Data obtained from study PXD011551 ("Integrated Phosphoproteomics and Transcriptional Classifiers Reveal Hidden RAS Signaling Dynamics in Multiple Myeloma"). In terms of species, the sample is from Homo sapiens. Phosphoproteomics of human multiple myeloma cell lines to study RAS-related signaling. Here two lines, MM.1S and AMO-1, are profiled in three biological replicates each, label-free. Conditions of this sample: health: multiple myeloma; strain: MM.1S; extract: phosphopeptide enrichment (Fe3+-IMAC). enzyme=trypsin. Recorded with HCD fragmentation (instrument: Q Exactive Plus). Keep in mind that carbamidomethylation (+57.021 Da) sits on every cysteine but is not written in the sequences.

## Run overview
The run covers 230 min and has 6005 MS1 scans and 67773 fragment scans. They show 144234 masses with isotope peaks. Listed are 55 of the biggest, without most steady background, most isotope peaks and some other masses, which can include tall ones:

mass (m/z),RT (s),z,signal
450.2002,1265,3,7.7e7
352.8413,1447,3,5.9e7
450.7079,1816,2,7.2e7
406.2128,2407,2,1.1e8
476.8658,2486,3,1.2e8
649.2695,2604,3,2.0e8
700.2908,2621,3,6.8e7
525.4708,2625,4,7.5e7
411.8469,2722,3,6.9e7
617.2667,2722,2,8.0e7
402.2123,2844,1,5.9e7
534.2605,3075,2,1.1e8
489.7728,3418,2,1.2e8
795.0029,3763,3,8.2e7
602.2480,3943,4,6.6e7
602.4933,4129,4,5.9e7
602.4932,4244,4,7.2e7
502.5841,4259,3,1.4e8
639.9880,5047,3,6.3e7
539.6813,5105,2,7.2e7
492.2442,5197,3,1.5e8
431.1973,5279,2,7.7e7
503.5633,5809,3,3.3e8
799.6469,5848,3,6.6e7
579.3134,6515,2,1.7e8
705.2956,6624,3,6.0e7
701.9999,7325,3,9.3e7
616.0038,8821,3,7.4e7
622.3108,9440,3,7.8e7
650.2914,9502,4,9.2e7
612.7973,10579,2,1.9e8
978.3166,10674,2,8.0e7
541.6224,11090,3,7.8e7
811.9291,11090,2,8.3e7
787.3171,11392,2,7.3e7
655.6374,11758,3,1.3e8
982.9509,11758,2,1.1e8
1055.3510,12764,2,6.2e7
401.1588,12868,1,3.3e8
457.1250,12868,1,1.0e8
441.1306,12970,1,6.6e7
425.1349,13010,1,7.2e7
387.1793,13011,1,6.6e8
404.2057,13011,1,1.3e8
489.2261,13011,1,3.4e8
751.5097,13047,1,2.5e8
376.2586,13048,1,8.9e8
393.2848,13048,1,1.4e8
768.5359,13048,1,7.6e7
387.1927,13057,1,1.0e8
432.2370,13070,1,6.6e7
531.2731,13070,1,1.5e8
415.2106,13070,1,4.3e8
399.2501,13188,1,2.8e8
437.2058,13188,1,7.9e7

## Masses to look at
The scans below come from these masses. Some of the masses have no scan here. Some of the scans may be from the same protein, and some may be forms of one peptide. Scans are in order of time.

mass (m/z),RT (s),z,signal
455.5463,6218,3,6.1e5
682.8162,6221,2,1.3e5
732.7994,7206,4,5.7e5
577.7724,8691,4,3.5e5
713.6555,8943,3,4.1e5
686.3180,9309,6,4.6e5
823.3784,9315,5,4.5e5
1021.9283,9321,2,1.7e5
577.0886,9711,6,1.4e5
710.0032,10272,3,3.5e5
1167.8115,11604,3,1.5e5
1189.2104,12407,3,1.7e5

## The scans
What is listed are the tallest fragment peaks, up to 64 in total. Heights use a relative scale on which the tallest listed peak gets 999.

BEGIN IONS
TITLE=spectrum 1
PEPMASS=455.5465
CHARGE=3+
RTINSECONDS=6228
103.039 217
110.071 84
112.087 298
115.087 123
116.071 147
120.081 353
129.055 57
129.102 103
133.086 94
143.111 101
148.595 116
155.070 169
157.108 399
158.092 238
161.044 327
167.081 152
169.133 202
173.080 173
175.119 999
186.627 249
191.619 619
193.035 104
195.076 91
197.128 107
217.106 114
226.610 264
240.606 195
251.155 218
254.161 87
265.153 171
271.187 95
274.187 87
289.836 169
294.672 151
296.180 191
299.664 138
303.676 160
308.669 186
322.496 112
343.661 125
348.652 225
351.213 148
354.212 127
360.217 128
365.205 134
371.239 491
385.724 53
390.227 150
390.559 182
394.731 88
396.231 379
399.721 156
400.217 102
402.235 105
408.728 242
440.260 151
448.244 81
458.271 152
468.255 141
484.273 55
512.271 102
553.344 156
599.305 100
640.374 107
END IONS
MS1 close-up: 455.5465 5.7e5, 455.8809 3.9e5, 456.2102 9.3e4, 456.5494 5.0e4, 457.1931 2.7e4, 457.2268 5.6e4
Peak assignments:
175.119 y1+
191.619 b3-H3PO4++
371.239 y3+
157.108 b2++
120.081 F immonium
112.087 R-NH3 immonium
158.092 y1-NH3+
348.652 b5-H2O++
169.133 internal PV-CO
240.606 b3++
296.180 b2-NH3+
308.669 b5-H3PO4++
265.153 b4-H3PO4++
553.344 y5-H3PO4+
440.260 y4-H3PO4+
354.212 y3-NH3+
148.595 b2-NH3++
640.374 y6-H3PO4+
197.128 internal PV
274.187 y2+
First choice: RRS[+79.9663]FSIS[+79.9663]PVR
Match confidence: strong
Also possible: RRS[+79.9663]FS[+79.9663]ISPVR [very weak]
Source protein: Protein SON (SON, P18583)

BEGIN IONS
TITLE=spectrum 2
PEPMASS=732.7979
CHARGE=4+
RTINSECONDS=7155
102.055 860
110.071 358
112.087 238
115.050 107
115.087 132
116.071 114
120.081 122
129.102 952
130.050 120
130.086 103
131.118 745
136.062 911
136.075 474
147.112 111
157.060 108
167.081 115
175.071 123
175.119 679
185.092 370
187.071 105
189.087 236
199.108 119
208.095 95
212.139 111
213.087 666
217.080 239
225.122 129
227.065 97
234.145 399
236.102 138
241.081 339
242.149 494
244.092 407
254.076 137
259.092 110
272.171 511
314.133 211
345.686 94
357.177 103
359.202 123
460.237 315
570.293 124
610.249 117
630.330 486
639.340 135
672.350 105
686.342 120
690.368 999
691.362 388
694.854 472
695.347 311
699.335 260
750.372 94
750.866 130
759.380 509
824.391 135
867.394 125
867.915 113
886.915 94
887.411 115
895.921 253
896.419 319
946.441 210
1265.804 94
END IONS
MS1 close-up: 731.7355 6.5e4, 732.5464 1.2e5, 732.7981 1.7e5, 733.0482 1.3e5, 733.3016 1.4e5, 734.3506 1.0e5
Peak assignments: none
First choice: unknown

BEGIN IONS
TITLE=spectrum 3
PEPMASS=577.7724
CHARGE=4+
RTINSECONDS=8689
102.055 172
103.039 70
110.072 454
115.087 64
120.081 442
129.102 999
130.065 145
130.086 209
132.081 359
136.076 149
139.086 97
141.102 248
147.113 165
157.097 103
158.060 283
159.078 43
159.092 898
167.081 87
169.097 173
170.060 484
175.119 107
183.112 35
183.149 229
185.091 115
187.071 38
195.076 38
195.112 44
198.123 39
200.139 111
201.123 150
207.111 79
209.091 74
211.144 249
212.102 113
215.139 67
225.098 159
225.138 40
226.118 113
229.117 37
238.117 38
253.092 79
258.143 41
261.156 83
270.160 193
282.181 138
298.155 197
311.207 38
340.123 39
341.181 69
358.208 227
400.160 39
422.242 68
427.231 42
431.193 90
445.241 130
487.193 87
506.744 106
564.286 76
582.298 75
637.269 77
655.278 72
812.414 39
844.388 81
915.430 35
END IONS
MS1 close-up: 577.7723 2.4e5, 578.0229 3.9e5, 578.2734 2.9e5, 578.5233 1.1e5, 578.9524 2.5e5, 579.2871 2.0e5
Peak assignments:
129.102 y1-H2O+
159.092 W immonium
110.072 H immonium
120.081 F immonium
358.208 y3+
130.086 y1-NH3+
298.155 b2-NH3+
102.055 E immonium
147.113 y1+
445.241 y4+
506.744 y9++
431.193 internal PAFD
487.193 internal FDHS
261.156 y2+
844.388 y7+
564.286 y5-H2O+
582.298 y5+
655.278 internal PAFDHS
341.181 y3-NH3+
427.231 y4-H2O+
400.160 internal FDH
340.123 internal DHS
915.430 y8+
First choice: WKELSKEDLS[+79.9663]PAFDHSPNK
Match confidence: moderate
Also possible: WKELS[+79.9663]KEDLSPAFDHSPNK [very weak]
Source protein: Tyrosine-protein phosphatase non-receptor type 2 (PTPN2, P17706)

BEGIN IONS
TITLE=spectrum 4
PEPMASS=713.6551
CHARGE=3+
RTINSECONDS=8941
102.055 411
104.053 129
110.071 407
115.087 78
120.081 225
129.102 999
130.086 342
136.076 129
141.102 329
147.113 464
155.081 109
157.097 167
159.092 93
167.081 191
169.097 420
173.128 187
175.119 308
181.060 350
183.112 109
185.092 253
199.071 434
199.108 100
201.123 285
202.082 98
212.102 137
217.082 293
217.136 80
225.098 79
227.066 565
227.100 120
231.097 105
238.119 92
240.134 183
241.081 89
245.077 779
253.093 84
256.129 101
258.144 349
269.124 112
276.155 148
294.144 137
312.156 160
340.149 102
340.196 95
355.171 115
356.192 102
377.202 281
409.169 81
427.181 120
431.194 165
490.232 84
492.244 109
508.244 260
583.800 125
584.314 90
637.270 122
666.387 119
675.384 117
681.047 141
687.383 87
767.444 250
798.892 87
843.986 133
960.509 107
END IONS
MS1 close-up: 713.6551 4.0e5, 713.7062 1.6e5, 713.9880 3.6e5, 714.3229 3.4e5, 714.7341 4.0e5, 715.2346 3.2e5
Peak assignments:
129.102 y1-H2O+
245.077 b2+
227.066 b2-H2O+
147.113 y1+
169.097 internal PA
102.055 a1+
110.071 H immonium
258.144 y2-H2O+
130.086 y1-NH3+
141.102 internal PA-CO
217.082 a2+
201.123 internal LS
377.202 y3+
508.244 y4+
185.092 internal SP
120.081 F immonium
167.081 internal SP-H2O
173.128 internal LS-CO
157.097 internal SP-CO
431.194 internal PAFD
276.155 y2+
212.102 internal PN
104.053 M immonium
583.800 y10-H3PO4++
427.181 b4-H2O+
183.112 internal LS-H2O
960.509 y8+
231.097 internal TE
340.149 b3-H2O+
256.129 internal SPA
340.196 internal PNK
238.119 internal SPA-H2O
798.892 y14-H3PO4++
490.232 y4-H2O+
253.093 internal DH
225.098 internal DH-CO
First choice: EDLSPAFDHS[+79.9663]PNKIMTEK
Match confidence: strong
Also possible: nothing close
Source protein: Tyrosine-protein phosphatase non-receptor type 2 (PTPN2, P17706)

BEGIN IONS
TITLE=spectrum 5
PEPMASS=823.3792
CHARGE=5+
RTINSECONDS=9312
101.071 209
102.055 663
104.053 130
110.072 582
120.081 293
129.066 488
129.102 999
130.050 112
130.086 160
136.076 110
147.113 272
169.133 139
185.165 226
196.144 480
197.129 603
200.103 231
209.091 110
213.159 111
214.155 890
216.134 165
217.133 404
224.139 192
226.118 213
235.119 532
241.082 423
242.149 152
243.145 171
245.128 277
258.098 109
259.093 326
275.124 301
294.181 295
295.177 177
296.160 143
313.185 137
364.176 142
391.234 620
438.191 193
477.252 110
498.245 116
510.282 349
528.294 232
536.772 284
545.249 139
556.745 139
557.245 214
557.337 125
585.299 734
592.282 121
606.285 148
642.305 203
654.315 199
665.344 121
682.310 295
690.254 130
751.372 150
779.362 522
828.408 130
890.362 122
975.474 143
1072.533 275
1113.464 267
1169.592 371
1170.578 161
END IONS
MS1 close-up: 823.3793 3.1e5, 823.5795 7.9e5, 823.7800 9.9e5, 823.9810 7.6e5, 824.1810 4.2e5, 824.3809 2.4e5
Peak assignments:
129.102 y1-H2O+
214.155 a2+
585.299 y9++
102.055 E immonium
391.234 y3+
110.072 H immonium
779.362 internal PPFYHH
1169.592 y9+
510.282 y4-H2O+
682.310 internal PFYHH
294.181 y2+
120.081 F immonium
536.772 y8++
1072.533 y8+
147.113 y1+
528.294 y4+
101.071 a1+
642.305 internal PPFYH
438.191 internal YHH
224.139 b2-H2O+
295.177 b3-H2O+
130.086 y1-NH3+
242.149 b2+
606.285 b11-H3PO4++
975.474 y7+
296.160 b3-NH3+
556.745 b10-H3PO4++
545.249 internal PFYH
313.185 b3+
828.408 y6+
665.344 y5+
136.076 Y immonium
First choice: QIAQS[+79.9663]KEDDDVIVNKPHVSDEEEEEPPFYHHPFK
Match confidence: strong
Also possible: nothing close
Source protein: Protein SON (SON, P18583)

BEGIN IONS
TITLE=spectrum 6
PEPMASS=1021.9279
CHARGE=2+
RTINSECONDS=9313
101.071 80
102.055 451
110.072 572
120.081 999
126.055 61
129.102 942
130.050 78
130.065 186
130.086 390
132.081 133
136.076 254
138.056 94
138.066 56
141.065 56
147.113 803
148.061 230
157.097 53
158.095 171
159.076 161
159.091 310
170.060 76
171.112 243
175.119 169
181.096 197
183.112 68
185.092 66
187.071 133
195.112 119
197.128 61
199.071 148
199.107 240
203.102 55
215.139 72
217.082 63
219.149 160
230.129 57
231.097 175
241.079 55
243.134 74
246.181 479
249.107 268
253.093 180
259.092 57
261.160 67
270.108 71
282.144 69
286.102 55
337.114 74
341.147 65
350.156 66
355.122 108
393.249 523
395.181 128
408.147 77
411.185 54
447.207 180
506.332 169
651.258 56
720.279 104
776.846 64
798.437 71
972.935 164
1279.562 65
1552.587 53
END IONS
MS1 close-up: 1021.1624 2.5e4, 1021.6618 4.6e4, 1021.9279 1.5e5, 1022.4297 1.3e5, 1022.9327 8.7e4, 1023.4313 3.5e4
Peak assignments:
120.081 F immonium
129.102 y1-H2O+
147.113 y1+
393.249 y3+
246.181 y2+
102.055 E immonium
130.086 y1-NH3+
136.076 Y immonium
506.332 y4+
972.935 precursor-H3PO4++
159.076 b2+
720.279 b13-H3PO4++
798.437 y6+
270.108 b3-H2O+
141.065 b2-H2O+
First choice: ASES[+79.9663]SSEEKDDYEIFVK
Match confidence: very weak
Also possible: ASESS[+79.9663]SEEKDDYEIFVK [very weak]; ASESSS[+79.9663]EEKDDYEIFVK [very weak]; AS[+79.9663]ESSSEEKDDYEIFVK [very weak]
Source protein: Protein SON (SON, P18583)

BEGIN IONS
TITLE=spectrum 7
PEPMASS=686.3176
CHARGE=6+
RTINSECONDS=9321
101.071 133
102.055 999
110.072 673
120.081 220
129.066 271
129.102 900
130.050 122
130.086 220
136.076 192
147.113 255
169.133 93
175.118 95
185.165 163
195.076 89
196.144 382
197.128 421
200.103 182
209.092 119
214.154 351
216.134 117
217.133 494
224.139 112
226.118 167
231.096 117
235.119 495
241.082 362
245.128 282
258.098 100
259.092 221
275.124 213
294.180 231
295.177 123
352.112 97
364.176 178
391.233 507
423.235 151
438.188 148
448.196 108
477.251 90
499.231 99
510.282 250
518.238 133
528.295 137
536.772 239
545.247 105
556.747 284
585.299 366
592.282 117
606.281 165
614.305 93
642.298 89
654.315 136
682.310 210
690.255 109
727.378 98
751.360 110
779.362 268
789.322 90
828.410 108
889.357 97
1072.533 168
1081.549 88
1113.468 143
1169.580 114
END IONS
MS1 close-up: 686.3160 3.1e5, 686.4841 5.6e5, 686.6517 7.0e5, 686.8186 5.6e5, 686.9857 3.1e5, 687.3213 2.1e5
The same neutral mass as scan 5, at another charge and at about the same time. Shared peaks include scan 5's y2+, y3+, y4+, y6+, y8+, y8++, y9+ and y9++.
Peak assignments:
102.055 E immonium
129.102 y1-H2O+
110.072 H immonium
391.233 y3+
585.299 y9++
214.154 a2+
556.747 b10-H3PO4++
779.362 internal PPFYHH
147.113 y1+
510.282 y4-H2O+
536.772 y8++
294.180 y2+
120.081 F immonium
130.086 y1-NH3+
682.310 internal PFYHH
136.076 Y immonium
1072.533 y8+
606.281 b11-H3PO4++
423.235 b4-H2O+
438.188 internal YHH
528.295 y4+
101.071 a1+
295.177 b3-H2O+
1169.580 y9+
224.139 b2-H2O+
828.410 y6+
448.196 internal FYH
545.247 internal PFYH
499.231 b9-H3PO4++
642.298 internal PPFYH
First choice: QIAQS[+79.9663]KEDDDVIVNKPHVSDEEEEEPPFYHHPFK
Match confidence: strong
Also possible: nothing close
Source protein: Protein SON (SON, P18583)

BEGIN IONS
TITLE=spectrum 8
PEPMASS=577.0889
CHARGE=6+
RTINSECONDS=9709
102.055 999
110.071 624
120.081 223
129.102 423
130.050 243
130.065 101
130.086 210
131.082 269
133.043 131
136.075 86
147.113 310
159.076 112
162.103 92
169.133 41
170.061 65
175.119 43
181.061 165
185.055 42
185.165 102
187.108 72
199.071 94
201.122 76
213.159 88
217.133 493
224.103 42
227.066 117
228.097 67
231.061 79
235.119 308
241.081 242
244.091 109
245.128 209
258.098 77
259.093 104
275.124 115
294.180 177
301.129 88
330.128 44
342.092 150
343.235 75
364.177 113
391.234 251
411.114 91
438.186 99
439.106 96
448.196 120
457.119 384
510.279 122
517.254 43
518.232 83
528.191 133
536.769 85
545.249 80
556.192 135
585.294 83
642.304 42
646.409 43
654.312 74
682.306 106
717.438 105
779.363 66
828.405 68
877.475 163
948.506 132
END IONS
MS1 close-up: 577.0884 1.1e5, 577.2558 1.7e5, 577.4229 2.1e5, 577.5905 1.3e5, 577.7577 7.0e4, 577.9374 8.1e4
Against scan 5, this peptide measures about 655.37 Da lighter. Recurring here: scan 5's y1+, y2+, y3+, y6+, y8++ and y9++.
Peak assignments:
102.055 a1+
110.071 H immonium
129.102 y1-H2O+
457.119 b4-H2O+
147.113 y1+
391.234 y3+
120.081 F immonium
130.086 y1-NH3+
294.180 y2+
342.092 b3-H2O+
556.192 b5-H2O+
510.279 y4-H2O+
448.196 internal FYH
227.066 b2-H2O+
682.306 internal PFYHH
438.186 internal YHH
136.075 Y immonium
536.769 y8++
585.294 y9++
545.249 internal PFYH
828.405 y6+
779.363 internal PPFYHH
330.128 internal DDV
642.304 internal PPFYH
First choice: EDDDVIVNKPHVS[+79.9663]DEEEEEPPFYHHPFK
Match confidence: weak
Also possible: nothing close
Source protein: Protein SON (SON, P18583), if the peptide is right

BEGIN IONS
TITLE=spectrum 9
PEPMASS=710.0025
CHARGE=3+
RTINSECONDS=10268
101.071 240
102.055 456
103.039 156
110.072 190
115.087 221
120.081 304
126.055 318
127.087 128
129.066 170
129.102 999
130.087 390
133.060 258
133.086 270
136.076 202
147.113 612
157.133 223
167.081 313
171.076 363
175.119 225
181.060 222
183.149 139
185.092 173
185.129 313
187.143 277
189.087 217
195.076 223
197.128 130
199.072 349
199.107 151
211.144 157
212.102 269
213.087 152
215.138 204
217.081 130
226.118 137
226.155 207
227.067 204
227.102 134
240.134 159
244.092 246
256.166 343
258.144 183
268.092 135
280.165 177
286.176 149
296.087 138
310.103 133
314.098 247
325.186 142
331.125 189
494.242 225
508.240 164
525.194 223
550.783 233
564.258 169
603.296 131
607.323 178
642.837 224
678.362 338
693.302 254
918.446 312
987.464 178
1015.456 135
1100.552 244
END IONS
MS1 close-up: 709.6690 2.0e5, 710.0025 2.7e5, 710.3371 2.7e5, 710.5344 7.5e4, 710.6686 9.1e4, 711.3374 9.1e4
Peak assignments:
129.102 y1-H2O+
147.113 y1+
102.055 a1+
130.087 y1-NH3+
199.072 b2-H2O+
256.166 internal LAA
678.362 y14-H3PO4++
918.446 y9+
693.302 y7+
314.098 b3-H2O+
244.092 internal GGE
1100.552 y11-H3PO4+
101.071 Q immonium
550.783 y11-H3PO4++
494.242 y10-H3PO4++
642.837 y13-H3PO4++
189.087 a2+
331.125 internal SDQ
258.144 y2-H2O+
607.323 y12-H3PO4++
987.464 y10-H3PO4+
564.258 y6+
286.176 internal TLA
217.081 b2+
First choice: ESDQTLAALLS[+79.9663]PKESSGGEK with an M+1 precursor
Match confidence: strong
Also possible: nothing close
Source protein: Protein SON (SON, P18583)

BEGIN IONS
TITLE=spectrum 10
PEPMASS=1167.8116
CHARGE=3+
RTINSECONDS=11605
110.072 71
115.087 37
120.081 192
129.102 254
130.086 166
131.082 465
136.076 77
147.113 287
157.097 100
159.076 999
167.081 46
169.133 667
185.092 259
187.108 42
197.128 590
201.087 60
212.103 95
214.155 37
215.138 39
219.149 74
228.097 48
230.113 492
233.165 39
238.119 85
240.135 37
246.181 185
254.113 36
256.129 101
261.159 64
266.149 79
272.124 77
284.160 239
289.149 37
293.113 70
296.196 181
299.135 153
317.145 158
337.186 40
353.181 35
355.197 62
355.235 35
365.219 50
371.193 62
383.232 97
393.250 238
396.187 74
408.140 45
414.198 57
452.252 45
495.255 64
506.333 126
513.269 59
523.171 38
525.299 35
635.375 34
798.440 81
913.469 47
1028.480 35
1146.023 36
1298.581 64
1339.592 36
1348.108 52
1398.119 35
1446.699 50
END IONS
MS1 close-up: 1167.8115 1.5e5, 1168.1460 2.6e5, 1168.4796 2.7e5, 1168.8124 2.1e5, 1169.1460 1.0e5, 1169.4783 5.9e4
Peak assignments:
159.076 b2+
197.128 y3++
230.113 b3+
131.082 a2+
147.113 y1+
185.092 internal SP
129.102 y1-H2O+
284.160 internal SPV
393.250 y3+
120.081 F immonium
246.181 y2+
296.196 internal PVV
130.086 y1-NH3+
317.145 b4+
299.135 b4-H2O+
506.333 y4+
256.129 internal ASP
157.097 internal SP-CO
383.232 internal SPVV
212.103 b3-H2O+
238.119 internal ASP-H2O
798.440 y6+
266.149 internal SPV-H2O
136.076 Y immonium
396.187 b5-H2O+
293.113 internal YE
261.159 internal IF
495.255 b6-H2O+
355.197 internal ASPV
513.269 b6+
414.198 b5+
913.469 y7+
167.081 internal SP-H2O
408.140 internal DYE
233.165 internal IF-CO
289.149 a4+
635.375 y5+
First choice: SAASPVVS[+79.9663]S[+79.9663]MPERASES[+79.9663]SSEEKDDYEIFVK
Match confidence: very weak
Also possible: SAASPVVS[+79.9663]S[+79.9663]MPERASESSS[+79.9663]EEKDDYEIFVK [very weak]; SAASPVVS[+79.9663]S[+79.9663]MPERASESS[+79.9663]SEEKDDYEIFVK [very weak]; SAASPVVS[+79.9663]S[+79.9663]MPERAS[+79.9663]ESSSEEKDDYEIFVK [very weak]
Source protein: Protein SON (SON, P18583), if the peptide is right

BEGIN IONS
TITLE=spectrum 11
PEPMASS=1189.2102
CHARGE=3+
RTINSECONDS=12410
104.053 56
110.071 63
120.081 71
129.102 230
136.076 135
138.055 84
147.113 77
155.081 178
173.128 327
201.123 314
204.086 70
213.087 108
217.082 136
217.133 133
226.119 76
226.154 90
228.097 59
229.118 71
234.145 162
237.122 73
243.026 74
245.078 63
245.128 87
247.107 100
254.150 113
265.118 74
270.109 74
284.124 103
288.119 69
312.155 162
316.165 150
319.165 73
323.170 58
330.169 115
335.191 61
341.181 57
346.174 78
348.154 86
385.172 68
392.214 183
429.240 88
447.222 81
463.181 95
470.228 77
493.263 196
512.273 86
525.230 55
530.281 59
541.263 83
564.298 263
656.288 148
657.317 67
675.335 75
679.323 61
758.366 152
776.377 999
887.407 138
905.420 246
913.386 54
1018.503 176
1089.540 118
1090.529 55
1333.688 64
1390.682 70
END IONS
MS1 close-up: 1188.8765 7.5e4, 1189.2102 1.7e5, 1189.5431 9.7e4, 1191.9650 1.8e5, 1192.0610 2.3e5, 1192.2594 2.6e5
Peak assignments:
776.377 y8+
173.128 a2+
201.123 b2+
564.298 y6+
905.420 y9+
129.102 y1-H2O+
493.263 y5+
392.214 y4+
155.081 internal PG
1018.503 y10+
234.145 y2+
758.366 y8-H2O+
316.165 internal PFA
887.407 y9-H2O+
217.082 internal DT
136.076 Y immonium
217.133 internal PF-CO
1089.540 y11+
254.150 internal PGV
213.087 internal PD
284.124 internal PDA
247.107 internal TY-H2O
245.128 internal PF
512.273 b5-H2O+
147.113 y1+
675.335 b6-H2O+
265.118 internal TY
270.109 internal GET-H2O
237.122 internal TY-CO
229.118 internal LD
120.081 F immonium
1390.682 y14+
288.119 internal GET
385.172 internal PDAT
679.323 y7+
335.191 y3+
530.281 b5+
First choice: TVLDTYPGVS[+79.9663]EADAGETLSSTGPFALEPDATGTSK with an M+1 precursor
Match confidence: very weak
Also possible: TVLDTYPGVSEADAGETLS[+79.9663]STGPFALEPDATGTSK with an M+1 precursor [very weak]; TVLDTYPGVSEADAGETLSS[+79.9663]TGPFALEPDATGTSK with an M+1 precursor [very weak]; TVLDTYPGVSEADAGET[+79.9663]LSSTGPFALEPDATGTSK with an M+1 precursor [very weak]
Source protein: Protein SON (SON, P18583), if the peptide is right

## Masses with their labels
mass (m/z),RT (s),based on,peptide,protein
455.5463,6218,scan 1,RRS[+79.9663]FSIS[+79.9663]PVR (site uncertain),SON
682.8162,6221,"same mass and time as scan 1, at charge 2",RRS[+79.9663]FSIS[+79.9663]PVR (site uncertain),SON
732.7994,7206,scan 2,unassigned,-
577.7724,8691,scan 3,WKELSKEDLS[+79.9663]PAFDHSPNK (site uncertain),PTPN2
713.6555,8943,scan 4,EDLSPAFDHS[+79.9663]PNKIMTEK,PTPN2
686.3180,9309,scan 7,QIAQS[+79.9663]KEDDDVIVNKPHVSDEEEEEPPFYHHPFK,SON
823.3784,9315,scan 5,QIAQS[+79.9663]KEDDDVIVNKPHVSDEEEEEPPFYHHPFK,SON
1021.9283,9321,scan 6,ASES[+79.9663]SSEEKDDYEIFVK (site uncertain),SON
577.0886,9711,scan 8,EDDDVIVNKPHVS[+79.9663]DEEEEEPPFYHHPFK (uncertain),"SON, if the peptide is right"
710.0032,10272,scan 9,ESDQTLAALLS[+79.9663]PKESSGGEK with an M+1 precursor,SON
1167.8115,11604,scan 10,SAASPVVS[+79.9663]S[+79.9663]MPERASES[+79.9663]SSEEKDDYEIFVK (only a guess),"SON, if the peptide is right"
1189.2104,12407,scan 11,TVLDTYPGVS[+79.9663]EADAGETLSSTGPFALEPDATGTSK with an M+1 precursor (only a guess),"SON, if the peptide is right"

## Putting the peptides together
- Scans 1, 5, 6, 7 and 9: 4 peptides of Protein SON (SON, P18583). These scans cover residues 1687-1706, 1779-1795, 2007-2016 and 2111-2144 of its 2426 residues. Scans 8, 10 and 11 may belong here too.
- Scans 3 and 4: 2 peptides of Tyrosine-protein phosphatase non-receptor type 2 (PTPN2, P17706). These scans cover residues 289-312 of its 415 residues.